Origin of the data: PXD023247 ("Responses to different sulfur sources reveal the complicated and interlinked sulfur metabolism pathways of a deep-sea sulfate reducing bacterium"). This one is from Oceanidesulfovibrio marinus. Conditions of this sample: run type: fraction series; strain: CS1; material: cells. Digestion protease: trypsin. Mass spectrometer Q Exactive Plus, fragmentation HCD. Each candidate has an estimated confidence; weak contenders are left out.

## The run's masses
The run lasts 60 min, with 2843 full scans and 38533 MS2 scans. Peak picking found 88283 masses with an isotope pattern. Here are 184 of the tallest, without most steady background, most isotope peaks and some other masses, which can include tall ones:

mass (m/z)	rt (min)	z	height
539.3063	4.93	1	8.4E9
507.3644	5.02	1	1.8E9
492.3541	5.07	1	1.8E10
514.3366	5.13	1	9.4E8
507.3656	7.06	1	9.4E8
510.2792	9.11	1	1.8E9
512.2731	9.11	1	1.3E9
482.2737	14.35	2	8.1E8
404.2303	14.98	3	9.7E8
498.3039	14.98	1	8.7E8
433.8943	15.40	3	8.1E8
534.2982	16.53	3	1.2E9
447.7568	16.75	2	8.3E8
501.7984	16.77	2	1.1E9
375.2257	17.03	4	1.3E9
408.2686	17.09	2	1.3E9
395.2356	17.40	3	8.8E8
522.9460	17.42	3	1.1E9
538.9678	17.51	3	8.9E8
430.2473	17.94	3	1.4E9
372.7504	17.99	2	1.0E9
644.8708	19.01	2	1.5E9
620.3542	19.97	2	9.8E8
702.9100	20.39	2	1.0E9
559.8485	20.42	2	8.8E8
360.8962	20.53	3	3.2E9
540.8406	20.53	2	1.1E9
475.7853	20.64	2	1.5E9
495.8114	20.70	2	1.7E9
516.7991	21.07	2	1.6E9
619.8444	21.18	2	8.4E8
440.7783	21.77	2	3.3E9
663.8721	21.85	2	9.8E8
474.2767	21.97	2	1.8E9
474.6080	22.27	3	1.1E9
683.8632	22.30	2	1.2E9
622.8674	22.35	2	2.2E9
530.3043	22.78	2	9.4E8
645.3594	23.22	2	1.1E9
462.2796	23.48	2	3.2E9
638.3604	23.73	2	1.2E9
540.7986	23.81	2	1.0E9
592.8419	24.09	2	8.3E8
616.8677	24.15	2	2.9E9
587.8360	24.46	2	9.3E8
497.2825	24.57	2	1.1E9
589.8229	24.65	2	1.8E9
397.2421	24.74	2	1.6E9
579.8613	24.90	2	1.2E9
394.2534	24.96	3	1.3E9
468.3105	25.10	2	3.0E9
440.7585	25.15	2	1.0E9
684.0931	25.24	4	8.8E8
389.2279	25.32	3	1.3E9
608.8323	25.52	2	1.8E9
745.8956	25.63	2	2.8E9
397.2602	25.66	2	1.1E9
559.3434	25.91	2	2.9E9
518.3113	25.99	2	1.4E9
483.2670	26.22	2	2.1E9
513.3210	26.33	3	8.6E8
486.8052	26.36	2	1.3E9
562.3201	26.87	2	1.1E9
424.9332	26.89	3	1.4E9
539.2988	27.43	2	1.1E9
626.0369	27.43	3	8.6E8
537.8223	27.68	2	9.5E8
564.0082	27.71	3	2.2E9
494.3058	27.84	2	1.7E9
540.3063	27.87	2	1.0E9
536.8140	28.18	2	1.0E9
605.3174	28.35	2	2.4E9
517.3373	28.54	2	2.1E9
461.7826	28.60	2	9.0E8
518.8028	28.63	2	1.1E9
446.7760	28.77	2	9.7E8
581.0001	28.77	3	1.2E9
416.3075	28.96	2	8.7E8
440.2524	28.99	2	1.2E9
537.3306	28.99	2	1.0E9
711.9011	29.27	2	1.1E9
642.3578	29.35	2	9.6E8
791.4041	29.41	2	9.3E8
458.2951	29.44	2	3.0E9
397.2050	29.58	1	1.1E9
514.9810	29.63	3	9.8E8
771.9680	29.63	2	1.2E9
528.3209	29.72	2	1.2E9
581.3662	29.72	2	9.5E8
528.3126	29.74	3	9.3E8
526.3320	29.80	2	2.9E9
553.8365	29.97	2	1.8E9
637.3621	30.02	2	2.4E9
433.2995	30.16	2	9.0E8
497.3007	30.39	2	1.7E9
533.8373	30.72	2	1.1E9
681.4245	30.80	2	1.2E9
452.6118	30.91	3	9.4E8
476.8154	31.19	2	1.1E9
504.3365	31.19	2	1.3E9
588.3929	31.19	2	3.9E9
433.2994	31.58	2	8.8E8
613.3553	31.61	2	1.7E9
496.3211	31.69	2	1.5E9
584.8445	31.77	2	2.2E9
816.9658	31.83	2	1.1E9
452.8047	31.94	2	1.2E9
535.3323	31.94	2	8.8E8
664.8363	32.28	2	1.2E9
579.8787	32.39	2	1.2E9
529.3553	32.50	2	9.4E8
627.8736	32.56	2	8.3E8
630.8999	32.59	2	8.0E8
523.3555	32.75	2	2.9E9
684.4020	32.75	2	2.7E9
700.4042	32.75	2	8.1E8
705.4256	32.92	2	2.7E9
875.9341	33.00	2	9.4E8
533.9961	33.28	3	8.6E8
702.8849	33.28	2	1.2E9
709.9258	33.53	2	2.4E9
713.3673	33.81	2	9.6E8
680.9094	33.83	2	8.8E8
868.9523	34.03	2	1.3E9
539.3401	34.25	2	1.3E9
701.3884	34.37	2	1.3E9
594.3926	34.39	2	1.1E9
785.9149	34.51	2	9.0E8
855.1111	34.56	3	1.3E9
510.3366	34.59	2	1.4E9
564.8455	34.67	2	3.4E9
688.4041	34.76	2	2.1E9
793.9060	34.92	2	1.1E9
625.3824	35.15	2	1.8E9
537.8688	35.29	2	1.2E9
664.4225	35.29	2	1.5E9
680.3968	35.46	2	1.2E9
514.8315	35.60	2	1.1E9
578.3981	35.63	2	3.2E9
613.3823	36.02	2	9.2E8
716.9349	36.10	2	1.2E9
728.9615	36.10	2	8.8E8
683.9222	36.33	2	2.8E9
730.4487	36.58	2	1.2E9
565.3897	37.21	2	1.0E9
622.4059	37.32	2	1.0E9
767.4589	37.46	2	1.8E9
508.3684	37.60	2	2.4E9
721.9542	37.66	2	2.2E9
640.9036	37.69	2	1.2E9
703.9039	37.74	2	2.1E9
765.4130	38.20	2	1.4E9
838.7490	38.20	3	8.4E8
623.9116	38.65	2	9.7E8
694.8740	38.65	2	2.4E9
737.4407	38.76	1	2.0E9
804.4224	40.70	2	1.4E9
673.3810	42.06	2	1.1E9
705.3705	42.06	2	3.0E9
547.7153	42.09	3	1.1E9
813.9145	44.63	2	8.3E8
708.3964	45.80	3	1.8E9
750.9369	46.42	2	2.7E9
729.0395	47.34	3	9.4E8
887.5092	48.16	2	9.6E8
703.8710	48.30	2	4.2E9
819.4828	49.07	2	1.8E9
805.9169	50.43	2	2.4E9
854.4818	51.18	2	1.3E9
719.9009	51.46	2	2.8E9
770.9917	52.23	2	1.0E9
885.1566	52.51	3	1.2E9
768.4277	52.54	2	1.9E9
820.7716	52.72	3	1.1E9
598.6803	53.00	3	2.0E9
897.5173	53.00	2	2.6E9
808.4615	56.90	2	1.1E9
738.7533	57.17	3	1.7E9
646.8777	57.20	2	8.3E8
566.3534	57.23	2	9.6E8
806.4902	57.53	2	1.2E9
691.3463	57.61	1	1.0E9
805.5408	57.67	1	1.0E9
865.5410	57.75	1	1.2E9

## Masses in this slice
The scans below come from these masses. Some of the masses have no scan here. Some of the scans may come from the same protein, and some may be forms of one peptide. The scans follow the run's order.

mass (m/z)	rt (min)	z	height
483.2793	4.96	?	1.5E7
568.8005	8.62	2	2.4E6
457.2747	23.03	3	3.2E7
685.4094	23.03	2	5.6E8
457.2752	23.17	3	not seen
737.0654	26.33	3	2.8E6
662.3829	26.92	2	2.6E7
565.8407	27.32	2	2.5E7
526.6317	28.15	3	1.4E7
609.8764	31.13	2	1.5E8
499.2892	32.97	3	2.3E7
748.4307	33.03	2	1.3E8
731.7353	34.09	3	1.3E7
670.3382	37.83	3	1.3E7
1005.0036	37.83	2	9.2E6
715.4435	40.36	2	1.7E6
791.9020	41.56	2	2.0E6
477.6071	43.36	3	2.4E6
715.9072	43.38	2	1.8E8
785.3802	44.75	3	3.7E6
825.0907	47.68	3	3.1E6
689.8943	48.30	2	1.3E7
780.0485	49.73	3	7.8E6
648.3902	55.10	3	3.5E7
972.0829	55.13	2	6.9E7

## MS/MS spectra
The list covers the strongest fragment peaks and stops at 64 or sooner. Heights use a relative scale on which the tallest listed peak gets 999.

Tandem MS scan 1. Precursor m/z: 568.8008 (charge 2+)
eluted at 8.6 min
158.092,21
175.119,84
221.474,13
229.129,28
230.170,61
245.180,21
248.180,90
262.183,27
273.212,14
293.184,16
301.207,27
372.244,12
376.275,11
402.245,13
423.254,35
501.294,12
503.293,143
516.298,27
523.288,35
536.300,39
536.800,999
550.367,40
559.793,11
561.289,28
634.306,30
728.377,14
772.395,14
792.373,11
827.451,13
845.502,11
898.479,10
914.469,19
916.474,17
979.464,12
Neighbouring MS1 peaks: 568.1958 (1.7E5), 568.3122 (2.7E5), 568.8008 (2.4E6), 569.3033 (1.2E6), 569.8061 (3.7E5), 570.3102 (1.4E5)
Fragment annotation:
| m/z | ion |
|---|---|
| 536.800 | p-CH4SO^2 |
| 503.293 | y5 |
| 175.119 | y1 |
| 230.170 | intact tag |
| 634.306 | b4 |
| 229.129 | y2-NH3 |
| 301.207 | b1 |
| 158.092 | y1-NH3 |
| 772.395 | y8-CH4SO |
| 728.377 | b6-CH4SO |
| 273.212 | a1 |
| 402.245 | y4 |
| 372.244 | b2 |
| 792.373 | b6 |
| 559.793 | p-H2O^2 |
| 898.479 | b8-CH4SO |
Suggested sequence: [TMT6plex]-AAM[Oxidation]DTGVAR (99%)
Protein: Malate dehydrogenase (E8L03_13895, A0ABX6NIA6)

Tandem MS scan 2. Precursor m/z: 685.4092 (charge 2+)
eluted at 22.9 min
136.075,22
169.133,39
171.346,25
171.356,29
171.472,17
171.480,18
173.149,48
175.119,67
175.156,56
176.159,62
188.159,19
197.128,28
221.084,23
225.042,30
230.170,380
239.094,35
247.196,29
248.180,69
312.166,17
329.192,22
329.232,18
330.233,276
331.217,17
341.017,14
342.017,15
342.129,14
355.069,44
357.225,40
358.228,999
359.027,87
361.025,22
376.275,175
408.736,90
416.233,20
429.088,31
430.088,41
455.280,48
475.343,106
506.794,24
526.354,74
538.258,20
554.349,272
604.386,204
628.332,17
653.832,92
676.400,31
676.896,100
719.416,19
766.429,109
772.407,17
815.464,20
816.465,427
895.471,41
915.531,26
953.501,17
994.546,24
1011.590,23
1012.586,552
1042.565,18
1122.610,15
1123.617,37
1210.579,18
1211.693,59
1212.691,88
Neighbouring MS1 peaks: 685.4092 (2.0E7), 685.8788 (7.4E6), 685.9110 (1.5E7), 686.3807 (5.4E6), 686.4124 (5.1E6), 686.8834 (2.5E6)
Fragment annotation:
| m/z | ion |
|---|---|
| 358.228 | b1 |
| 1012.586 | y7 |
| 816.465 | y5 |
| 230.170 | intact tag |
| 330.233 | a1 |
| 554.349 | b3 |
| 604.386 | y3 |
| 376.275 | y1 |
| 766.429 | b5 |
| 475.343 | y2 |
| 676.896 | p-NH3^2 |
| 408.736 | y5^2 |
| 526.354 | a3 |
| 455.280 | b2 |
| 895.471 | b6 |
| 169.133 | int(PV-CO) |
| 676.400 | p-H2O^2 |
| 197.128 | int(PV) |
| 915.531 | y6 |
| 994.546 | b7 |
| 506.794 | y7^2 |
| 719.416 | y4 |
| 342.129 | int(PDE) |
Suggested sequence: [TMT6plex]-QPVPDEVK[TMT6plex] (99%)
Protein: Malate dehydrogenase (E8L03_13895, A0ABX6NIA6)

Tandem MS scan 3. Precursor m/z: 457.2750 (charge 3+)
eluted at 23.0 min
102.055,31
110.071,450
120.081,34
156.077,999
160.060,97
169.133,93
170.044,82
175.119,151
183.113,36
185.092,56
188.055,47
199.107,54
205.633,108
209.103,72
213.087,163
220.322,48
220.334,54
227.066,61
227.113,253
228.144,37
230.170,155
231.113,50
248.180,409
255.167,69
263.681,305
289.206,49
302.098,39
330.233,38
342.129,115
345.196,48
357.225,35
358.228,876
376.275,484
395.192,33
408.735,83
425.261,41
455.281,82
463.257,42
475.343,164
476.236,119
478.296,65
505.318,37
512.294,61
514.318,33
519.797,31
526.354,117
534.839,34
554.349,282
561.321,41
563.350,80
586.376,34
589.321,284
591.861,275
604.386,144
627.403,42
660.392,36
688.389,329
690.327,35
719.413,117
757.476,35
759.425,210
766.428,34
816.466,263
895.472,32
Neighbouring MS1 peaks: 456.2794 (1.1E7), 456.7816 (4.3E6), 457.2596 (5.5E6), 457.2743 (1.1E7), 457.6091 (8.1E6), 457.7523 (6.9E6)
Same neutral mass as scan 2, at another charge and at about the same time. The peaks in common include scan 2's b5, b6, y1, y2, y3, y4, y5 and y5^2.
Fragment annotation:
| m/z | ion |
|---|---|
| 358.228 | b1 |
| 376.275 | y1 |
| 554.349 | b3 |
| 816.466 | y5 |
| 475.343 | y2 |
| 230.170 | intact tag |
| 604.386 | y3 |
| 719.413 | y4 |
| 526.354 | a3 |
| 342.129 | int(PDE) |
| 408.735 | y5^2 |
| 455.281 | b2 |
| 330.233 | a1 |
| 586.376 | y3-H2O |
| 766.428 | b5 |
| 895.472 | b6 |
| 102.055 | imm E |
Suggested sequence: [TMT6plex]-QPVPDEVK[TMT6plex] (99%)
Protein: Malate dehydrogenase (E8L03_13895, A0ABX6NIA6)

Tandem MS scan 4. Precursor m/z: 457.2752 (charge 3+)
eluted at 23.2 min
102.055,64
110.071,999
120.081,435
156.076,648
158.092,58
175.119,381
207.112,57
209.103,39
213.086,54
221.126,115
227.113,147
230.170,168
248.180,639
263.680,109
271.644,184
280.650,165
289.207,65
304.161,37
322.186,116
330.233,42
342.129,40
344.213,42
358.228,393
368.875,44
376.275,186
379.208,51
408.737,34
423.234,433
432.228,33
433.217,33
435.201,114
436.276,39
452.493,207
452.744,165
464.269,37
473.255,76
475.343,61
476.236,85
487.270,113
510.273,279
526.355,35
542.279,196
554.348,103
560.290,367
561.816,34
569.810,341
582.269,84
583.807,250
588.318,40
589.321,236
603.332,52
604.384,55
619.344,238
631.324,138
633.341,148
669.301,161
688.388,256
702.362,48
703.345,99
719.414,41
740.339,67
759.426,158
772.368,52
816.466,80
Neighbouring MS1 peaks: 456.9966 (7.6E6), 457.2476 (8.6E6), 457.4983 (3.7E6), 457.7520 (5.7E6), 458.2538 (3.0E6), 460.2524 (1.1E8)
Same neutral mass as scan 2, in a different charge state and at about the same time. Shared peaks include scan 2's b1, b3, y1, y2, y3, y4, y5 and y5^2.
Fragment annotation:
| m/z | ion |
|---|---|
| 358.228 | b1 |
| 376.275 | y1 |
| 230.170 | intact tag |
| 554.348 | b3 |
| 816.466 | y5 |
| 102.055 | imm E |
| 475.343 | y2 |
| 604.384 | y3 |
| 330.233 | a1 |
| 719.414 | y4 |
| 526.355 | a3 |
| 408.737 | y5^2 |
Suggested sequence: [TMT6plex]-QPVPDEVK[TMT6plex] (90%)
Protein: Malate dehydrogenase (E8L03_13895, A0ABX6NIA6)
Probable second peptide in the scan: [TMT6plex]-GGESAASFMER [z=3] - y1 175.119, y2 304.161, b2 344.213, y3 435.201, b3 473.255, b4 560.290, y4 582.269, b5 631.324, y5 669.301, b6 702.362, y6 740.339

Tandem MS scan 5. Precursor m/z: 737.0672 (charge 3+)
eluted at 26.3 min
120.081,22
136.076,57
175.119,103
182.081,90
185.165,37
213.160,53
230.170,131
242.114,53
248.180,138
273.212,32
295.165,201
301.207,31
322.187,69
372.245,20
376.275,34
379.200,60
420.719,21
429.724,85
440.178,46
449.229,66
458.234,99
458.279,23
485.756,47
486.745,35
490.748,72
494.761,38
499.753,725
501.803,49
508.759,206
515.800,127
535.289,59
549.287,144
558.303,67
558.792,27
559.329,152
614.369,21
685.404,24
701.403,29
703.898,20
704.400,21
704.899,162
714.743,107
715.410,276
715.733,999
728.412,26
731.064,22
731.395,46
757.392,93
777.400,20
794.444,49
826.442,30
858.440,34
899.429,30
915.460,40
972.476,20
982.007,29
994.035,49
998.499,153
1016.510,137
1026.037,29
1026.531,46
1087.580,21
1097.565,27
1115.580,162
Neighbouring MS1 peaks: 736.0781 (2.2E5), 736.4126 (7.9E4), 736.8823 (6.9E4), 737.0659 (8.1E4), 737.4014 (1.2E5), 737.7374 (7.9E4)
Fragment annotation:
| m/z | ion |
|---|---|
| 715.733 | p-CH4SO^3 |
| 230.170 | intact tag |
| 515.800 | b6^2 |
| 175.119 | y1 |
| 558.303 | b4 |
| 794.444 | y13-CH4SO^2 |
| 731.395 | p-NH3^3 |
| 273.212 | a1 |
| 301.207 | b1 |
| 826.442 | y13^2 |
| 731.064 | p-H2O^3 |
| 120.081 | imm F |
| 777.400 | y7 |
| 372.245 | b2 |
Suggested sequence: [TMT6plex]-AAADK[TMT6plex]DM[Oxidation]ALAAQGFAQR (90%)
Protein: Tetratricopeptide repeat protein (DQK91_09365, A0A6P1ZHP8)

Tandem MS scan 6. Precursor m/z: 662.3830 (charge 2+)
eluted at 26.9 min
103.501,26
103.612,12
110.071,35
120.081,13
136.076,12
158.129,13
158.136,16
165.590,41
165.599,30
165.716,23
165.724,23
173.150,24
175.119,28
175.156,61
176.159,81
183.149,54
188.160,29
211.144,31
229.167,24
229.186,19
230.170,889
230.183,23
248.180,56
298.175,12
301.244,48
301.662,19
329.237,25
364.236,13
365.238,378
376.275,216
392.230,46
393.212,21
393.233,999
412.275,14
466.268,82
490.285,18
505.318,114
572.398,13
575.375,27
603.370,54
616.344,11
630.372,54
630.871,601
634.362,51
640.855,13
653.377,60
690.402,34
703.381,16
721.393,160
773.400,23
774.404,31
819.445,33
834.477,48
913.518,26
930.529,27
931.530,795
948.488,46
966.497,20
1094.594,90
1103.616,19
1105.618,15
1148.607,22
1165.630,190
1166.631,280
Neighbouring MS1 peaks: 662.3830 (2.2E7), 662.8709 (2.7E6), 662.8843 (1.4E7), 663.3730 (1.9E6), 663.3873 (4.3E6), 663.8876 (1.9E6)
Fragment annotation:
| m/z | ion |
|---|---|
| 393.233 | b1 |
| 230.170 | intact tag |
| 931.530 | y6 |
| 365.238 | a1 |
| 376.275 | y1 |
| 721.393 | y4 |
| 505.318 | y2 |
| 466.268 | y6^2 |
| 653.377 | p-H2O^2 |
| 183.149 | int(PL-CO) |
| 603.370 | b3 |
| 634.362 | y3 |
| 834.477 | y5 |
| 948.488 | b6 |
| 690.402 | b4 |
| 819.445 | b5 |
| 211.144 | int(PL) |
| 575.375 | a3 |
| 913.518 | y6-H2O |
| 490.285 | b2 |
| 703.381 | y4-H2O |
| 298.175 | int(PLS) |
| 136.076 | imm Y |
| 616.344 | y3-H2O |
Suggested sequence: [TMT6plex]-YPLSEEK[TMT6plex] (99%)
Protein: Mucoidy inhibitor MuiA family protein (E8L03_19320, A0ABX6NLD2)

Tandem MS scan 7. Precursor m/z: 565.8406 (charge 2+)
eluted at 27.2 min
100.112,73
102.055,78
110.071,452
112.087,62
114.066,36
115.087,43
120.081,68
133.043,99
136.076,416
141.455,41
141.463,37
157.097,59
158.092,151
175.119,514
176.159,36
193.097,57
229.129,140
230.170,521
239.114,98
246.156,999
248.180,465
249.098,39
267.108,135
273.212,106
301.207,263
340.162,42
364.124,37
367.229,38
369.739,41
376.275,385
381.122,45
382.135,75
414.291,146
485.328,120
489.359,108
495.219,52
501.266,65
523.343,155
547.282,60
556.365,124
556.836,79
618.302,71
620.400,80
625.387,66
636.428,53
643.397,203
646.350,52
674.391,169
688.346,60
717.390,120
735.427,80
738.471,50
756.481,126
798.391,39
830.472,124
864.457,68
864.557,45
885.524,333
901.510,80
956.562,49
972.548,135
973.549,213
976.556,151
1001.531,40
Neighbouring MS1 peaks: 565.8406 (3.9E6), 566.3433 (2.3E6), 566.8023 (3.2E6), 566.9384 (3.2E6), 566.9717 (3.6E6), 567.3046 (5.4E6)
Fragment annotation:
| m/z | ion |
|---|---|
| 246.156 | y2 |
| 230.170 | intact tag |
| 175.119 | y1 |
| 885.524 | b7 |
| 301.207 | b1 |
| 643.397 | b5 |
| 158.092 | y1-NH3 |
| 414.291 | b2 |
| 229.129 | y2-NH3 |
| 756.481 | b6 |
| 556.365 | b4 |
| 830.472 | y8 |
| 485.328 | b3 |
| 717.390 | y7 |
| 273.212 | a1 |
| 556.836 | p-H2O^2 |
| 102.055 | imm E |
| 625.387 | b5-H2O |
| 112.087 | imm R-NH3 |
| 646.350 | y6 |
| 738.471 | b6-H2O |
| 956.562 | b8 |
Suggested sequence: [TMT6plex]-ALAASLEAR (99%)
Protein: MoxR family ATPase (E8L03_17990, A0ABX6NLW9)

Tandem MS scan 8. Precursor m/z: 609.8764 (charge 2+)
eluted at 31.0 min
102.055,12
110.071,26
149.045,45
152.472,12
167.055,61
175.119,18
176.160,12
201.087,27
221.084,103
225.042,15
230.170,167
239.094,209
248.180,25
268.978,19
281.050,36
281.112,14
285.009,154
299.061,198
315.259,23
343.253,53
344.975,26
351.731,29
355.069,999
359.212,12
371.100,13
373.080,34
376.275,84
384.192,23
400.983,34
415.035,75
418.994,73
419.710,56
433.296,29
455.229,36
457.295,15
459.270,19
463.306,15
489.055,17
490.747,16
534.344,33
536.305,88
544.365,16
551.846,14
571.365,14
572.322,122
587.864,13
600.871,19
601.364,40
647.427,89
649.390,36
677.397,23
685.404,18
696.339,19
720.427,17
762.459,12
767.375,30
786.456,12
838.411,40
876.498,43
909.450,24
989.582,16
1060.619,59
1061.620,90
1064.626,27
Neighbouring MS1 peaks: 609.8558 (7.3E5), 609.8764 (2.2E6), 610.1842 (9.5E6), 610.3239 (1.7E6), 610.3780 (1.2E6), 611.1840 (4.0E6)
Fragment annotation:
| m/z | ion |
|---|---|
| 230.170 | intact tag |
| 572.322 | b3 |
| 647.427 | y4 |
| 376.275 | y1 |
| 343.253 | b1 |
| 876.498 | y6 |
| 601.364 | p-NH3^2 |
| 534.344 | y3 |
| 433.296 | y2 |
| 315.259 | a1 |
| 600.871 | p-H2O^2 |
| 685.404 | b4 |
| 457.295 | b2 |
| 786.456 | b5 |
| 762.459 | y5 |
Suggested sequence: [TMT6plex]-LNDLTGK[TMT6plex] (99%)
Protein: Mucoidy inhibitor MuiA family protein (E8L03_19320, A0ABX6NLD2)

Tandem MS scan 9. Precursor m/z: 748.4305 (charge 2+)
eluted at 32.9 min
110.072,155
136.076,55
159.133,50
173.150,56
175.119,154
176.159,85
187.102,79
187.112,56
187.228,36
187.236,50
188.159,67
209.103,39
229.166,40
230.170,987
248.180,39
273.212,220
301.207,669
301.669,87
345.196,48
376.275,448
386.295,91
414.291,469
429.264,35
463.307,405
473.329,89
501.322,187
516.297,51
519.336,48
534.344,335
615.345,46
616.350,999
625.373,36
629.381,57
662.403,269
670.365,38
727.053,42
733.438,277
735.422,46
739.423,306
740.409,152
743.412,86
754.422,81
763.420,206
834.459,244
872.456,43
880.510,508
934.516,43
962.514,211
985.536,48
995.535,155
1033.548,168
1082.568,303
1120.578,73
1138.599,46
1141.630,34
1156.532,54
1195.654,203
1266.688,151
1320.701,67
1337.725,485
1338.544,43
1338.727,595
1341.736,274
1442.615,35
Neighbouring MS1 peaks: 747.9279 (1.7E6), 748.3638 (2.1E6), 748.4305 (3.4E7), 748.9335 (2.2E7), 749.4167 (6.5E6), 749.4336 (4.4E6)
Fragment annotation:
| m/z | ion |
|---|---|
| 616.350 | b4 |
| 230.170 | intact tag |
| 301.207 | b1 |
| 880.510 | y6 |
| 414.291 | b2 |
| 376.275 | y1 |
| 463.307 | y2 |
| 534.344 | y3 |
| 739.423 | p-H2O^2 |
| 1082.568 | y8 |
| 733.438 | y5 |
| 662.403 | y4 |
| 834.459 | b6 |
| 273.212 | a1 |
| 962.514 | b7 |
| 763.420 | b5 |
| 1195.654 | y9 |
| 501.322 | b3 |
| 1033.548 | b8 |
| 995.535 | y7 |
| 386.295 | a2 |
| 473.329 | a3 |
| 1120.578 | b9 |
| 735.422 | a5 |
| 934.516 | a7 |
Suggested sequence: [TMT6plex]-ALSDFAQASK[TMT6plex] (99%)
Protein: Tetratricopeptide repeat protein (DQK91_09365, A0A6P1ZHP8)
Probable second peptide in the scan: [TMT6plex]-DVALDEIVTHR [z=2] - y1 175.119, y5 625.373, b5 743.412, y6 754.422, b6 872.456, b7 985.536

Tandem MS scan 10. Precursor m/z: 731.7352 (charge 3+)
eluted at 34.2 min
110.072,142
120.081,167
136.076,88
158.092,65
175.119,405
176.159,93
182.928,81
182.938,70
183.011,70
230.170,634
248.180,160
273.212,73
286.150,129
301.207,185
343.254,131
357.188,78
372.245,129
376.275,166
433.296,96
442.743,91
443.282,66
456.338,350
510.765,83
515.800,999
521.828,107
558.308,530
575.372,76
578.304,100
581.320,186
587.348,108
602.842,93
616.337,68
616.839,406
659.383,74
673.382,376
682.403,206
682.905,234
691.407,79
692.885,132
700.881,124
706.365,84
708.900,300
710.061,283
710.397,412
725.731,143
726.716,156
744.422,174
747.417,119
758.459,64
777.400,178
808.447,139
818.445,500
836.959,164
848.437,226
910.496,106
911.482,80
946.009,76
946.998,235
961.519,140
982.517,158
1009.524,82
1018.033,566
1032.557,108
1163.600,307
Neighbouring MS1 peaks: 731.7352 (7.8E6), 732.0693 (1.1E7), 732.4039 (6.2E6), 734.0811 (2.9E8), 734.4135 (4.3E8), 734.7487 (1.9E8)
Compared with scan 5, the neutral mass is about 16.00 Da lighter. The peaks in common include scan 5's b1, b2, b4, b6^2, y1 and y7. Shifted by that mass, divided by the ion's charge: scan 5's y13^2 to 818.445.
Fragment annotation:
| m/z | ion |
|---|---|
| 515.800 | b6^2 |
| 230.170 | intact tag |
| 558.308 | b4 |
| 818.445 | y13^2 |
| 616.839 | b8^2 |
| 175.119 | y1 |
| 673.382 | b9^2 |
| 1163.600 | y11 |
| 708.900 | b10^2 |
| 946.998 | y16^2 |
| 848.437 | y8 |
| 581.320 | b7^2 |
| 301.207 | b1 |
| 777.400 | y7 |
| 744.422 | b11^2 |
| 120.081 | imm F |
| 836.959 | b13^2 |
| 725.731 | p-H2O^3 |
| 961.519 | y9 |
| 808.447 | b12^2 |
| 372.245 | b2 |
| 286.150 | y2-NH3 |
| 1032.557 | y10 |
| 910.496 | b14^2 |
| 578.304 | y5 |
| 706.365 | y6 |
| 911.482 | y15^2 |
| 357.188 | y3-NH3 |
| 946.009 | b15^2 |
| 273.212 | a1 |
| 443.282 | b3 |
| 158.092 | y1-NH3 |
Suggested sequence: [TMT6plex]-AAADK[TMT6plex]DMALAAQGFAQR (99%)
Protein: Tetratricopeptide repeat protein (DQK91_09365, A0A6P1ZHP8)

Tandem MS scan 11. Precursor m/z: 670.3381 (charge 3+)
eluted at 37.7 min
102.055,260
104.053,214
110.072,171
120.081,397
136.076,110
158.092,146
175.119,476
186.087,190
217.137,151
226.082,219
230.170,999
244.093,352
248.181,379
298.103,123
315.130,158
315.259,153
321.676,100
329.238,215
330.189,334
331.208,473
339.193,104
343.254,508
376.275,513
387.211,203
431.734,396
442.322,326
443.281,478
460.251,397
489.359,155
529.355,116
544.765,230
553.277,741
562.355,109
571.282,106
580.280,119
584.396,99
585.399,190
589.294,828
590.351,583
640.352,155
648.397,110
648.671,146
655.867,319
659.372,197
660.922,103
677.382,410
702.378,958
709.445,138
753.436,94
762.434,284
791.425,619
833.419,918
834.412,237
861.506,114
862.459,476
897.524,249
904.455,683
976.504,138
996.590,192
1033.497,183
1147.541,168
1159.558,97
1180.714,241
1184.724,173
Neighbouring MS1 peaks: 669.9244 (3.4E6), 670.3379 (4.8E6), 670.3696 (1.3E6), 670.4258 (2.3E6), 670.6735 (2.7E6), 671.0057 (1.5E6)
Fragment annotation:
| m/z | ion |
|---|---|
| 230.170 | intact tag |
| 702.378 | y6 |
| 833.419 | y7 |
| 589.294 | y5 |
| 904.455 | y8 |
| 791.425 | b5 |
| 590.351 | b3 |
| 443.281 | b2 |
| 175.119 | y1 |
| 862.459 | b6 |
| 331.208 | y3 |
| 677.382 | b4 |
| 460.251 | y4 |
| 120.081 | imm F |
| 244.093 | int(NE) |
| 102.055 | imm E |
| 226.082 | int(NE-H2O) |
| 329.238 | b1 |
| 104.053 | imm M |
| 659.372 | b4-H2O |
| 186.087 | int(NA) |
| 1033.497 | y9 |
| 1147.541 | y10 |
| 315.130 | int(ANE) |
| 158.092 | y1-NH3 |
| 976.504 | b7 |
| 562.355 | a3 |
| 571.282 | y5-H2O |
| 1159.558 | b9-NH3 |
Suggested sequence: [TMT6plex]-VNFSNANEAMIEEGVR (99%)
Protein: PLP-dependent aminotransferase family protein (E8L03_04630, A0ABX6NES7)
Probable second peptide in the scan: [TMT6plex]-LVSTGYLK[TMT6plex] [z=2] - y1 376.275, b2 442.322, y2 489.359, b3 529.355, y4 709.445, y6 897.524, y7 996.590

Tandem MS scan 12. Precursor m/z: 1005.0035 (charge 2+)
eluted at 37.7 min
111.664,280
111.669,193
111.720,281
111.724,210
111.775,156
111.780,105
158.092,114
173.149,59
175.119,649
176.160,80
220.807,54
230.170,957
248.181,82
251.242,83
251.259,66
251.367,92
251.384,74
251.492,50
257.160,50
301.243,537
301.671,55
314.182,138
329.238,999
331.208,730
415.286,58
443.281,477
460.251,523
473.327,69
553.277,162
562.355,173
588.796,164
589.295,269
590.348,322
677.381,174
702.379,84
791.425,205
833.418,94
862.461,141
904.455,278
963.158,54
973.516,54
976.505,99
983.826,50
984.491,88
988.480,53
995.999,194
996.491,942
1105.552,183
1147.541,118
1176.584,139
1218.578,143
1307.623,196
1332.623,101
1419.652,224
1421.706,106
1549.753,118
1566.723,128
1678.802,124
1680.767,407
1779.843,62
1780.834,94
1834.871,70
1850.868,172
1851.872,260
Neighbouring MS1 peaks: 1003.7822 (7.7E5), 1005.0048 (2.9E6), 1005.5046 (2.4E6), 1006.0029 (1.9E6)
The same neutral mass as scan 11, in a different charge state and at about the same time. Shared peaks include that scan's y1, y3, y4, y5, y6, y7, y8 and y10.
Fragment annotation:
| m/z | ion |
|---|---|
| 329.238 | b1 |
| 230.170 | intact tag |
| 996.491 | p-NH3^2 |
| 331.208 | y3 |
| 175.119 | y1 |
| 301.243 | a1 |
| 460.251 | y4 |
| 443.281 | b2 |
| 1680.767 | y15 |
| 590.348 | b3 |
| 904.455 | y8 |
| 589.295 | y5 |
| 1419.652 | y13 |
| 791.425 | b5 |
| 1307.623 | b10 |
| 995.999 | p-H2O^2 |
| 1105.552 | b8 |
| 677.381 | b4 |
| 562.355 | a3 |
| 1218.578 | y11 |
| 862.461 | b6 |
| 1176.584 | b9 |
| 314.182 | y3-NH3 |
| 1566.723 | y14 |
| 1678.802 | b13 |
| 1549.753 | b12 |
| 1147.541 | y10 |
| 158.092 | y1-NH3 |
| 1332.623 | y12 |
| 976.505 | b7 |
| 833.418 | y7 |
| 702.379 | y6 |
| 1834.871 | b15 |
| 415.286 | a2 |
| 257.160 | y2-NH3 |
Suggested sequence: [TMT6plex]-VNFSNANEAMIEEGVR (99%)
Protein: PLP-dependent aminotransferase family protein (E8L03_04630, A0ABX6NES7)

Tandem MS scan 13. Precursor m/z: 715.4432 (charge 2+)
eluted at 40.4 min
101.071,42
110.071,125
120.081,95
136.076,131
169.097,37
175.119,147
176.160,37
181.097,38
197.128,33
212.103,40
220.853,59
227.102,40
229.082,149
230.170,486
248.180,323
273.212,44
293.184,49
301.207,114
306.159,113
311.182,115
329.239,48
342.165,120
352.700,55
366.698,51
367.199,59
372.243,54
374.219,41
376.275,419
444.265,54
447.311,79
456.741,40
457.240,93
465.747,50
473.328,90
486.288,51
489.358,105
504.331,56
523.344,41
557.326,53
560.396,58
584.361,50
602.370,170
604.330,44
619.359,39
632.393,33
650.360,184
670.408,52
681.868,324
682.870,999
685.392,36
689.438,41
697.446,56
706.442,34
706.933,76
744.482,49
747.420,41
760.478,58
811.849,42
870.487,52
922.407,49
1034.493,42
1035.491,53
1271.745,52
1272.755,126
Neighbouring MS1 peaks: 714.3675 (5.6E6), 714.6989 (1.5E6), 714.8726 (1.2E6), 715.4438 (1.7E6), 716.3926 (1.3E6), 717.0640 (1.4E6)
Fragment annotation:
| m/z | ion |
|---|---|
| 230.170 | intact tag |
| 376.275 | y1 |
| 301.207 | b1 |
| 447.311 | y2 |
| 706.933 | p-NH3^2 |
| 560.396 | y3 |
| 760.478 | y5 |
| 372.243 | b2 |
| 557.326 | b4 |
| 670.408 | b5 |
| 870.487 | b7 |
| 486.288 | b3 |
| 273.212 | a1 |
| 689.438 | y4 |
| 706.442 | p-H2O^2 |
Suggested sequence: [TMT6plex]-AANALAELAK[TMT6plex] (99%)
Protein: Malate dehydrogenase (E8L03_13895, A0ABX6NIA6)

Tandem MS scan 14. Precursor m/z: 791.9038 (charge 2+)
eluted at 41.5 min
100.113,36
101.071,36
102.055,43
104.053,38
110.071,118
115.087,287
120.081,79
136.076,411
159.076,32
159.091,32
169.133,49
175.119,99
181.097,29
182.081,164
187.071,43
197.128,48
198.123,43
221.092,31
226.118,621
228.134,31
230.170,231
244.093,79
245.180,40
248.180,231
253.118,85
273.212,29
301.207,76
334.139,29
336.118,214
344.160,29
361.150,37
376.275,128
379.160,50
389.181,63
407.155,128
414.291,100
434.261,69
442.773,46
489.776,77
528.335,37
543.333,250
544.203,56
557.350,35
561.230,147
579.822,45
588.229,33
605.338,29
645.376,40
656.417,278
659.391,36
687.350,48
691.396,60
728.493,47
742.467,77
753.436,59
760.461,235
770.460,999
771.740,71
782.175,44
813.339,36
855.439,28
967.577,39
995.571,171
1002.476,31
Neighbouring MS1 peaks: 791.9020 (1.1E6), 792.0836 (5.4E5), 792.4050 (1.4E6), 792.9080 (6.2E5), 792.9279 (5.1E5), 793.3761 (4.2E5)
Fragment annotation:
| m/z | ion |
|---|---|
| 770.460 | b5 |
| 226.118 | int(PQ) |
| 136.076 | imm Y |
| 656.417 | b4 |
| 543.333 | b3 |
| 230.170 | intact tag |
| 336.118 | int(YGD) |
| 995.571 | b7 |
| 182.081 | y1 |
| 561.230 | int(PQYGD) |
| 407.155 | y4-H2O |
| 414.291 | b2 |
| 253.118 | y2 |
| 244.093 | int(GDA) |
| 742.467 | a5 |
| 301.207 | b1 |
| 389.181 | int(PQY) |
| 753.436 | b5-NH3 |
| 102.055 | imm E |
| 198.123 | int(PQ-CO) |
| 187.071 | int(DA) |
| 967.577 | a7 |
| 101.071 | imm Q |
| 813.339 | y7 |
| 588.229 | y5 |
| 159.076 | int(DA-CO) |
| 228.134 | int(LN) |
| 221.092 | int(YG) |
| 273.212 | a1 |
Suggested sequence: [TMT6plex]-AIELNPQYGDAY (99%)
Protein: Tetratricopeptide repeat protein (DQK91_09365, A0A6P1ZHP8)

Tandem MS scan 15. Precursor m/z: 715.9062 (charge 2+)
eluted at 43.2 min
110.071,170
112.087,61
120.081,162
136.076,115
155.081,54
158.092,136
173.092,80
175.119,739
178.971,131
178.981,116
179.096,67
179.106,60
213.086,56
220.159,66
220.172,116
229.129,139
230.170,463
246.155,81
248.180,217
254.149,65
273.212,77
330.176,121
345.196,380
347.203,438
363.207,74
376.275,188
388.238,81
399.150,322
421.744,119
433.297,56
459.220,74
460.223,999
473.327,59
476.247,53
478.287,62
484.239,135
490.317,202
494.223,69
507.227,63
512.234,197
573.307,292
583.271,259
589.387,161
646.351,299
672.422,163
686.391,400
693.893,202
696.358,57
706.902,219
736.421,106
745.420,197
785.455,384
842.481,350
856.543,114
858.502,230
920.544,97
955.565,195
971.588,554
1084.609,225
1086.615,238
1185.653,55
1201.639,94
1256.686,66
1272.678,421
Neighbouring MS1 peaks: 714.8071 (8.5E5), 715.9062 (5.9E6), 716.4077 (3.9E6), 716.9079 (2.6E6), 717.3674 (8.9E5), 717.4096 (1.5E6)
Fragment annotation:
| m/z | ion |
|---|---|
| 460.223 | b2 |
| 175.119 | y1 |
| 971.588 | y9 |
| 230.170 | intact tag |
| 347.203 | y3 |
| 686.391 | b4 |
| 785.455 | b5 |
| 345.196 | b1 |
| 842.481 | b6 |
| 646.351 | y6 |
| 573.307 | b3 |
| 1086.615 | y10 |
| 858.502 | y8 |
| 1084.609 | b8 |
| 706.902 | p-H2O^2 |
| 745.420 | y7 |
| 955.565 | b7 |
| 229.129 | y2-NH3 |
| 158.092 | y1-NH3 |
| 330.176 | y3-NH3 |
| 246.155 | y2 |
| 173.092 | int(TA) |
| 459.220 | y4-NH3 |
| 1256.686 | b10 |
| 112.087 | imm R-NH3 |
| 1185.653 | b9 |
| 155.081 | int(TA-H2O) |
| 476.247 | y4 |
Suggested sequence: [TMT6plex]-DDILVGLETAR (99%)
Protein: Tetratricopeptide repeat protein (DQK91_09365, A0A6P1ZHP8)

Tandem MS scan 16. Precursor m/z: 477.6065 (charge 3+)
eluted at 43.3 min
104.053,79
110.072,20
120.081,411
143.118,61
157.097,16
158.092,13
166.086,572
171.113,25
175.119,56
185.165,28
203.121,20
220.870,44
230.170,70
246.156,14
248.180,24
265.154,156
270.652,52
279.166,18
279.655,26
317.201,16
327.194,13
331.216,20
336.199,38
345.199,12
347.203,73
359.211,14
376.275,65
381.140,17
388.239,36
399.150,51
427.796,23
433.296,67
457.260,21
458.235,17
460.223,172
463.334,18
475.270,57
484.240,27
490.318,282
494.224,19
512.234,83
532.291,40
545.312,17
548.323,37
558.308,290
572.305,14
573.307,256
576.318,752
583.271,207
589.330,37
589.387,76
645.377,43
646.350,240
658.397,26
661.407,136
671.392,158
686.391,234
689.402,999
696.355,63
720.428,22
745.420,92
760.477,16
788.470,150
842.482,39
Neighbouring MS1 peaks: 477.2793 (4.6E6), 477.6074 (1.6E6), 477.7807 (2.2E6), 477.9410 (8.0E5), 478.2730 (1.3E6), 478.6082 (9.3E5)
The same neutral mass as scan 15, at another charge and at about the same time. The peaks in common include scan 15's b3, b4, b6, y1, y2, y3, y6 and y7.
Fragment annotation:
| m/z | ion |
|---|---|
| 573.307 | b3 |
| 646.350 | y6 |
| 686.391 | b4 |
| 460.223 | b2 |
| 745.420 | y7 |
| 347.203 | y3 |
| 230.170 | intact tag |
| 175.119 | y1 |
| 842.482 | b6 |
| 589.330 | y5 |
| 658.397 | a4 |
| 545.312 | a3 |
| 458.235 | y4-H2O |
| 317.201 | a1 |
| 572.305 | y5-NH3 |
| 246.156 | y2 |
| 158.092 | y1-NH3 |
| 345.199 | b1 |
Suggested sequence: [TMT6plex]-DDILVGLETAR (99%)
Protein: Tetratricopeptide repeat protein (DQK91_09365, A0A6P1ZHP8)

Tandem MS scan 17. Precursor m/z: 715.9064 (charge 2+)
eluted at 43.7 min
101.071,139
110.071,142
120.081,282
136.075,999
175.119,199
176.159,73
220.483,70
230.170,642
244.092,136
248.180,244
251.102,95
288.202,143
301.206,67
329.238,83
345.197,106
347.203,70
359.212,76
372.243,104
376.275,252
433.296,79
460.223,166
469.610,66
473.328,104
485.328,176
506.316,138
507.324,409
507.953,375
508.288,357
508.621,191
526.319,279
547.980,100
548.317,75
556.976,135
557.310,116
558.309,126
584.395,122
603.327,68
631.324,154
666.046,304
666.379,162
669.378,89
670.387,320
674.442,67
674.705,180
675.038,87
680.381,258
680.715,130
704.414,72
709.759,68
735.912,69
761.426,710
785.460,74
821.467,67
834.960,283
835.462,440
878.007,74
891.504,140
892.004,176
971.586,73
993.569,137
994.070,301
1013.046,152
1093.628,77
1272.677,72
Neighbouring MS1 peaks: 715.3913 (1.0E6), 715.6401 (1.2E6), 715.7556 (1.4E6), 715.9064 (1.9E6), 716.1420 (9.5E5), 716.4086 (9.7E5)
Same precursor as scan 15. The peaks in common include that scan's b1, b2, b5, y1, y3 and y9.
Fragment annotation:
| m/z | ion |
|---|---|
| 230.170 | intact tag |
| 175.119 | y1 |
| 460.223 | b2 |
| 345.197 | b1 |
| 785.460 | b5 |
| 971.586 | y9 |
| 347.203 | y3 |
Suggested sequence: [TMT6plex]-DDILVGLETAR (90%)
Protein: Tetratricopeptide repeat protein (DQK91_09365, A0A6P1ZHP8)

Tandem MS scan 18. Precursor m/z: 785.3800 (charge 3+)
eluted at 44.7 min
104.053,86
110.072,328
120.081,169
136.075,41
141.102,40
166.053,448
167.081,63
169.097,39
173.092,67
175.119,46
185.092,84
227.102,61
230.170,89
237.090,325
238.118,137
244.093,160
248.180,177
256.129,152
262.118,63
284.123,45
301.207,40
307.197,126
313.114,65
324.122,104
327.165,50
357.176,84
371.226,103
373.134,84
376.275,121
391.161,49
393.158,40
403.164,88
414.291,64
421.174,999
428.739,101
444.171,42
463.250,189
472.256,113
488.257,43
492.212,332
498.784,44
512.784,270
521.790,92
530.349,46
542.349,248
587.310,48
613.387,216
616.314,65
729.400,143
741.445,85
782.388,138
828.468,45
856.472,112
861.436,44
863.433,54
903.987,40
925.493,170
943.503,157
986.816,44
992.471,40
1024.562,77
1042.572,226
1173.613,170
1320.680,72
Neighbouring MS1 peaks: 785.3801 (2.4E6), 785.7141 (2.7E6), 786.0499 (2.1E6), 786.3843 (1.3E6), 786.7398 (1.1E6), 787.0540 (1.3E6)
Fragment annotation:
| m/z | ion |
|---|---|
| 421.174 | y4 |
| 166.053 | y1 |
| 492.212 | y5 |
| 237.090 | y2 |
| 542.349 | b4 |
| 1042.572 | b9 |
| 613.387 | b5 |
| 1173.613 | b10 |
| 925.493 | b8-H2O |
| 120.081 | imm F |
| 244.093 | int(QD) |
| 943.503 | b8 |
| 256.129 | int(APS) |
| 238.118 | int(APS-H2O) |
| 856.472 | b7 |
| 324.122 | y3 |
| 230.170 | intact tag |
| 403.164 | y4-H2O |
| 104.053 | imm M |
| 741.445 | b6 |
| 373.134 | int(NEE) |
| 185.092 | int(PS) |
| 357.176 | y4-CH4SO |
| 1024.562 | b9-H2O |
| 1320.680 | b11 |
| 173.092 | y2-CH4SO |
| 414.291 | b2 |
| 167.081 | int(PS-H2O) |
| 262.118 | int(FN) |
| 327.165 | int(APSA) |
| 391.161 | int(FNE) |
| 444.171 | int(NEEA) |
| 393.158 | int(MFN) |
| 141.102 | int(AP-CO) |
| 301.207 | b1 |
| 169.097 | int(AP) |
Suggested sequence: [TMT6plex]-ALGAAQDSVMFNEEAVAPSAM[Oxidation] (99%)
Protein: Mucoidy inhibitor MuiA family protein (E8L03_19320, A0ABX6NLD2)

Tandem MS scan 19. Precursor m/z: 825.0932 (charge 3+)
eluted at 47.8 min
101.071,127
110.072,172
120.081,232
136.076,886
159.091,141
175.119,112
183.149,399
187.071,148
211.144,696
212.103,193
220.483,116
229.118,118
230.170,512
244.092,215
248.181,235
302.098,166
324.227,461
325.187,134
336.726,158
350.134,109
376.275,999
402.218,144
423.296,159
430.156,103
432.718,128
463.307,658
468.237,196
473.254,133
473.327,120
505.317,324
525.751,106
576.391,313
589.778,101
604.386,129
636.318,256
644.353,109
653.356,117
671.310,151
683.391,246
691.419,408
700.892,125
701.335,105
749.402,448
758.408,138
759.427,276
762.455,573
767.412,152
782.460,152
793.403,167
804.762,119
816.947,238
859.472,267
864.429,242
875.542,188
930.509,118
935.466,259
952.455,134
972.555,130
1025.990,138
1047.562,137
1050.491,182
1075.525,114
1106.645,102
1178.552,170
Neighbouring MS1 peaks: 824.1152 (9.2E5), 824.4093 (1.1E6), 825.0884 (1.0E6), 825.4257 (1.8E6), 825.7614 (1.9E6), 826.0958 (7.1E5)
Fragment annotation:
| m/z | ion |
|---|---|
| 376.275 | y1 |
| 136.076 | imm Y |
| 463.307 | y2 |
| 762.455 | y5 |
| 230.170 | intact tag |
| 749.402 | b5 |
| 691.419 | y4 |
| 576.391 | y3 |
| 935.466 | b7 |
| 636.318 | b4 |
| 864.429 | b6 |
| 875.542 | y6 |
| 1050.491 | b8 |
| 1178.552 | b9 |
| 302.098 | int(DAD) |
| 402.218 | b2 |
| 473.254 | b3 |
| 101.071 | imm Q |
| 350.134 | int(N[Deamidated]AY) |
| 430.156 | int(DADQ) |
Suggested sequence: [TMT6plex]-GN[Deamidated]AYIDADQYDAAIADLSK[TMT6plex] (98%)
Protein: Tetratricopeptide repeat protein (DQK91_09365, A0A6P1ZHP8)

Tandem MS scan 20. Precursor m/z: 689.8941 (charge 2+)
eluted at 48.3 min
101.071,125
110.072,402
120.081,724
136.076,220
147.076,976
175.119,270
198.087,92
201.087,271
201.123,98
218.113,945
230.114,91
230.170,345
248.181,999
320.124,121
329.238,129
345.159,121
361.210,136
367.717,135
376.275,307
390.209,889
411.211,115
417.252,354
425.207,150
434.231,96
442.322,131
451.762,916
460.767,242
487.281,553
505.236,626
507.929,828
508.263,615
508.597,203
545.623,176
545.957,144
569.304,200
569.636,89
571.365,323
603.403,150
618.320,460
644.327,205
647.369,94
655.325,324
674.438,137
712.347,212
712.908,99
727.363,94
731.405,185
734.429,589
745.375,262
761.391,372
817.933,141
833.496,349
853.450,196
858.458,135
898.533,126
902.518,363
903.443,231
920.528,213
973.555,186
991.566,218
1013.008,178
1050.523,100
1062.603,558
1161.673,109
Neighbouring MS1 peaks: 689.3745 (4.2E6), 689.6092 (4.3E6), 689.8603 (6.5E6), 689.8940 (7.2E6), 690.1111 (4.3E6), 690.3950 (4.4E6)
Fragment annotation:
| m/z | ion |
|---|---|
| 147.076 | y1 |
| 218.113 | y2 |
| 734.429 | b4 |
| 1062.603 | b8 |
| 902.518 | b6-H2O |
| 833.496 | b5 |
| 230.170 | intact tag |
| 571.365 | b3 |
| 201.087 | y2-NH3 |
| 136.076 | imm Y |
| 991.566 | b7 |
| 920.528 | b6 |
| 973.555 | b7-H2O |
| 442.322 | b2 |
| 329.238 | b1 |
| 101.071 | imm Q |
| 1161.673 | b9 |
| 230.114 | int(SAA) |
Suggested sequence: [TMT6plex]-VIEYVSAAVAQ (99%)
Protein: Malate dehydrogenase (E8L03_13895, A0ABX6NIA6)

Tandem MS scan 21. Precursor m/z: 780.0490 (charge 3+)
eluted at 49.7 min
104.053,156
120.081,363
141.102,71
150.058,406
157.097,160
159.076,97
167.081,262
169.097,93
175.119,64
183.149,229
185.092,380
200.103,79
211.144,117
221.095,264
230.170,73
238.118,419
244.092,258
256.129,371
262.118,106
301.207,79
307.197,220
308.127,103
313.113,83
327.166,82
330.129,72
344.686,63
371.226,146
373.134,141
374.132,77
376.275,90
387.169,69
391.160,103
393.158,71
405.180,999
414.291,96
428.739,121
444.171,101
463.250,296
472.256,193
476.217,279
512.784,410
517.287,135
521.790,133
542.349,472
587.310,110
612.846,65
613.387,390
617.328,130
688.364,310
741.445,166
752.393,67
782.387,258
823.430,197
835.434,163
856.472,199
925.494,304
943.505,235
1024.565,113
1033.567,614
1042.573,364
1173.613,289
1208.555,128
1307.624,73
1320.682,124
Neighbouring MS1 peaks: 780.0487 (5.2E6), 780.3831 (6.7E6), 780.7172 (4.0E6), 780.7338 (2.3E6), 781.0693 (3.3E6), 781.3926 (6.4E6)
Compared with scan 18, this peptide measures about 15.99 Da lighter. Recurring here: scan 18's b4, b5, b6, b7, b8, b9, b10 and b11. Shifted by that mass: that scan's y1 to 150.058, y2 to 221.095, y3 to 308.127, y4 to 405.180, y5 to 476.217.
Fragment annotation:
| m/z | ion |
|---|---|
| 405.180 | y4 |
| 542.349 | b4 |
| 238.118 | int(APS-H2O) |
| 150.058 | y1 |
| 613.387 | b5 |
| 185.092 | int(PS) |
| 256.129 | int(APS) |
| 1042.573 | b9 |
| 120.081 | imm F |
| 925.494 | b8-H2O |
| 1173.613 | b10 |
| 476.217 | y5 |
| 221.095 | y2 |
| 167.081 | int(PS-H2O) |
| 244.092 | int(QD) |
| 943.505 | b8 |
| 856.472 | b7 |
| 741.445 | b6 |
| 157.097 | int(PS-CO) |
| 104.053 | imm M |
| 373.134 | int(NEE) |
| 1320.682 | b11 |
| 1024.565 | b9-H2O |
| 262.118 | int(FN) |
| 308.127 | y3 |
| 391.160 | int(FNE) |
| 444.171 | int(NEEA) |
| 159.076 | int(SA) |
| 414.291 | b2 |
| 169.097 | int(AP) |
| 327.166 | int(APSA) |
| 200.103 | int(AQ) |
| 301.207 | b1 |
| 230.170 | intact tag |
| 330.129 | int(EEA) |
| 141.102 | int(AP-CO) |
| 393.158 | int(MFN) |
| 387.169 | y4-H2O |
Suggested sequence: [TMT6plex]-ALGAAQDSVMFNEEAVAPSAM (99%)
Protein: Mucoidy inhibitor MuiA family protein (E8L03_19320, A0ABX6NLD2)

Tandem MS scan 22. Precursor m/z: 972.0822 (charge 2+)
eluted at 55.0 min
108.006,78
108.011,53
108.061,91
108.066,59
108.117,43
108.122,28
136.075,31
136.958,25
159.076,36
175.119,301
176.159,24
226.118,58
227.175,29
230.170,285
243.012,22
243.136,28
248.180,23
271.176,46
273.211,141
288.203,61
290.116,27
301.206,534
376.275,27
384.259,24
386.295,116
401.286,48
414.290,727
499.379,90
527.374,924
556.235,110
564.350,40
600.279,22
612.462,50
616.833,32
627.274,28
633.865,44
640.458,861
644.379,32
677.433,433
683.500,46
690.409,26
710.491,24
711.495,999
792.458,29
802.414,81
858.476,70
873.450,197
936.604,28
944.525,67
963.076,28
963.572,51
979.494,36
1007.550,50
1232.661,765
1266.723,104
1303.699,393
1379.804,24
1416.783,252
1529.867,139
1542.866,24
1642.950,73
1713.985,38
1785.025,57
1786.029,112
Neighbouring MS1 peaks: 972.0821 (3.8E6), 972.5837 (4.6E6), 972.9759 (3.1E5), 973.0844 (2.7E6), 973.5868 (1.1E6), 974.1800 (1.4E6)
Fragment annotation:
| m/z | ion |
|---|---|
| 711.495 | b5 |
| 527.374 | b3 |
| 640.458 | b4 |
| 1232.661 | y10 |
| 414.290 | b2 |
| 301.206 | b1 |
| 677.433 | y5 |
| 1303.699 | y11 |
| 175.119 | y1 |
| 230.170 | intact tag |
| 1416.783 | y12 |
| 273.211 | a1 |
| 1529.867 | y13 |
| 386.295 | a2 |
| 556.235 | int(PQSQD) |
| 1266.723 | b10 |
| 499.379 | a3 |
| 1642.950 | y14 |
| 288.203 | y2 |
| 226.118 | int(PQ) |
| 963.572 | p-NH3^2 |
| 1007.550 | y8 |
| 612.462 | a4 |
| 401.286 | y3 |
| 683.500 | a5 |
| 271.176 | y2-NH3 |
| 564.350 | y4 |
| 616.833 | y10^2 |
| 136.075 | imm Y |
| 227.175 | int(LL) |
| 792.458 | y6 |
| 936.604 | b7 |
| 963.076 | p-H2O^2 |
| 384.259 | y3-NH3 |
| 1542.866 | b12 |
| 1379.804 | b11 |
Suggested sequence: [TMT6plex]-ALLLAPQSQDLYILR (99%)
Protein: Tetratricopeptide repeat protein (DQK91_09365, A0A6P1ZHP8)

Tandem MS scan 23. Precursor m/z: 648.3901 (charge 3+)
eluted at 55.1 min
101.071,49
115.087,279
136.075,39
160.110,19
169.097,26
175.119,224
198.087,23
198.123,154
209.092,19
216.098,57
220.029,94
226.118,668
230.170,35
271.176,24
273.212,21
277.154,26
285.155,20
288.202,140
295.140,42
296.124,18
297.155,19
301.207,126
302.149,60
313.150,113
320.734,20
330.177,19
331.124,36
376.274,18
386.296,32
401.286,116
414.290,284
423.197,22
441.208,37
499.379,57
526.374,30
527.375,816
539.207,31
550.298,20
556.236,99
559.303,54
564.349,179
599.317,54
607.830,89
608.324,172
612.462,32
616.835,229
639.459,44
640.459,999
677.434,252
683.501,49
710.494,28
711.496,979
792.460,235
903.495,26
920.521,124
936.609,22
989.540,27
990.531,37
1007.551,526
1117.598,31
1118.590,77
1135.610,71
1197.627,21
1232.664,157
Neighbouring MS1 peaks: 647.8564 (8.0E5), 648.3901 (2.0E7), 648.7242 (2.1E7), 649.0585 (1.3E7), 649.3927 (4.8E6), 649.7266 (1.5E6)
Same neutral mass as scan 22, at another charge and at about the same time. The peaks in common include scan 22's y2, y3, y4, y5, y6, y8, y10 and y10^2.
Fragment annotation:
| m/z | ion |
|---|---|
| 640.459 | b4 |
| 711.496 | b5 |
| 527.375 | b3 |
| 226.118 | int(PQ) |
| 1007.551 | y8 |
| 414.290 | b2 |
| 677.434 | y5 |
| 792.460 | y6 |
| 616.835 | y10^2 |
| 175.119 | y1 |
| 564.349 | y4 |
| 608.324 | y10-NH3^2 |
| 1232.664 | y10 |
| 198.123 | int(PQ-CO) |
| 288.202 | y2 |
| 301.207 | b1 |
| 920.521 | y7 |
| 401.286 | y3 |
| 313.150 | int(PQS) |
| 556.236 | int(PQSQD) |
| 607.830 | y10-H2O^2 |
| 1118.590 | y9-NH3 |
| 1135.610 | y9 |
| 499.379 | a3 |
| 216.098 | int(QS) |
| 559.303 | y9-H2O^2 |
| 101.071 | imm Q |
| 683.501 | a5 |
| 295.140 | int(PQS-H2O) |
| 136.075 | imm Y |
| 990.531 | y8-NH3 |
| 441.208 | int(PQSQ) |
| 331.124 | int(SQD) |
| 230.170 | intact tag |
| 612.462 | a4 |
| 386.296 | a2 |
| 1117.598 | y9-H2O |
| 989.540 | y8-H2O |
| 903.495 | y7-NH3 |
| 169.097 | int(AP) |
| 277.154 | int(LY) |
| 271.176 | y2-NH3 |
| 198.087 | int(QS-H2O) |
| 936.609 | b7 |
| 273.212 | a1 |
| 297.155 | int(APQ) |
Suggested sequence: [TMT6plex]-ALLLAPQSQDLYILR (99%)
Protein: Tetratricopeptide repeat protein (DQK91_09365, A0A6P1ZHP8)

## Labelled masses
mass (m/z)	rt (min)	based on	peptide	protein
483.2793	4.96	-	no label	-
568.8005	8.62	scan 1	[TMT6plex]-AAM[Oxidation]DTGVAR	Malate dehydrogenase (A0ABX6NIA6)
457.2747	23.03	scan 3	[TMT6plex]-QPVPDEVK[TMT6plex]	Malate dehydrogenase (A0ABX6NIA6)
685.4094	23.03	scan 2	[TMT6plex]-QPVPDEVK[TMT6plex]	Malate dehydrogenase (A0ABX6NIA6)
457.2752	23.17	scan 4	[TMT6plex]-QPVPDEVK[TMT6plex]	Malate dehydrogenase (A0ABX6NIA6)
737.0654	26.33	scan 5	[TMT6plex]-AAADK[TMT6plex]DM[Oxidation]ALAAQGFAQR	Tetratricopeptide repeat protein (A0A6P1ZHP8)
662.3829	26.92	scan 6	[TMT6plex]-YPLSEEK[TMT6plex]	Mucoidy inhibitor MuiA family protein (A0ABX6NLD2)
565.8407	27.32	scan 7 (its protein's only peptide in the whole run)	[TMT6plex]-ALAASLEAR	MoxR family ATPase (A0ABX6NLW9) (rests on one peptide)
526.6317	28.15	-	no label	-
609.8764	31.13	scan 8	[TMT6plex]-LNDLTGK[TMT6plex]	Mucoidy inhibitor MuiA family protein (A0ABX6NLD2)
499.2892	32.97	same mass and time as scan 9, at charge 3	[TMT6plex]-ALSDFAQASK[TMT6plex]	Tetratricopeptide repeat protein (A0A6P1ZHP8)
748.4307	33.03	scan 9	[TMT6plex]-ALSDFAQASK[TMT6plex]	Tetratricopeptide repeat protein (A0A6P1ZHP8)
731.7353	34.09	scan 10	[TMT6plex]-AAADK[TMT6plex]DMALAAQGFAQR	Tetratricopeptide repeat protein (A0A6P1ZHP8)
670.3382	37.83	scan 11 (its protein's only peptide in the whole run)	[TMT6plex]-VNFSNANEAMIEEGVR	PLP-dependent aminotransferase family protein (A0ABX6NES7) (rests on one peptide)
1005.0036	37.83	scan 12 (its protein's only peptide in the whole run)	[TMT6plex]-VNFSNANEAMIEEGVR	PLP-dependent aminotransferase family protein (A0ABX6NES7) (rests on one peptide)
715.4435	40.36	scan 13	[TMT6plex]-AANALAELAK[TMT6plex]	Malate dehydrogenase (A0ABX6NIA6)
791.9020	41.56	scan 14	[TMT6plex]-AIELNPQYGDAY	Tetratricopeptide repeat protein (A0A6P1ZHP8)
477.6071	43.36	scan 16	[TMT6plex]-DDILVGLETAR	Tetratricopeptide repeat protein (A0A6P1ZHP8)
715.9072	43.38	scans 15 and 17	[TMT6plex]-DDILVGLETAR	Tetratricopeptide repeat protein (A0A6P1ZHP8)
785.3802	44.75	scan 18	[TMT6plex]-ALGAAQDSVMFNEEAVAPSAM[Oxidation]	Mucoidy inhibitor MuiA family protein (A0ABX6NLD2)
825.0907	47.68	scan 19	[TMT6plex]-GN[Deamidated]AYIDADQYDAAIADLSK[TMT6plex]	Tetratricopeptide repeat protein (A0A6P1ZHP8)
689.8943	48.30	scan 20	[TMT6plex]-VIEYVSAAVAQ	Malate dehydrogenase (A0ABX6NIA6)
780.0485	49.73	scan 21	[TMT6plex]-ALGAAQDSVMFNEEAVAPSAM	Mucoidy inhibitor MuiA family protein (A0ABX6NLD2)
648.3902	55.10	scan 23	[TMT6plex]-ALLLAPQSQDLYILR	Tetratricopeptide repeat protein (A0A6P1ZHP8)
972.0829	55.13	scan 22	[TMT6plex]-ALLLAPQSQDLYILR	Tetratricopeptide repeat protein (A0A6P1ZHP8)

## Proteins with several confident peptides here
- Scans 1, 2, 3, 4, 13 and 20: 4 peptides of Malate dehydrogenase (E8L03_13895, A0ABX6NIA6). These scans cover residues 345-362 and 386-405 of its 440 residues.
- Scans 5, 9, 10, 14, 15, 16, 17, 19, 22 and 23: 6 peptides of Tetratricopeptide repeat protein (DQK91_09365, A0A6P1ZHP8). These scans cover residues 72-82, 127-136, 159-209 and 263-274 of its 342 residues.
- Scans 6, 8, 18 and 21: 3 peptides of Mucoidy inhibitor MuiA family protein (E8L03_19320, A0ABX6NLD2). These scans cover residues 158-164, 178-184 and 288-308 of its 517 residues.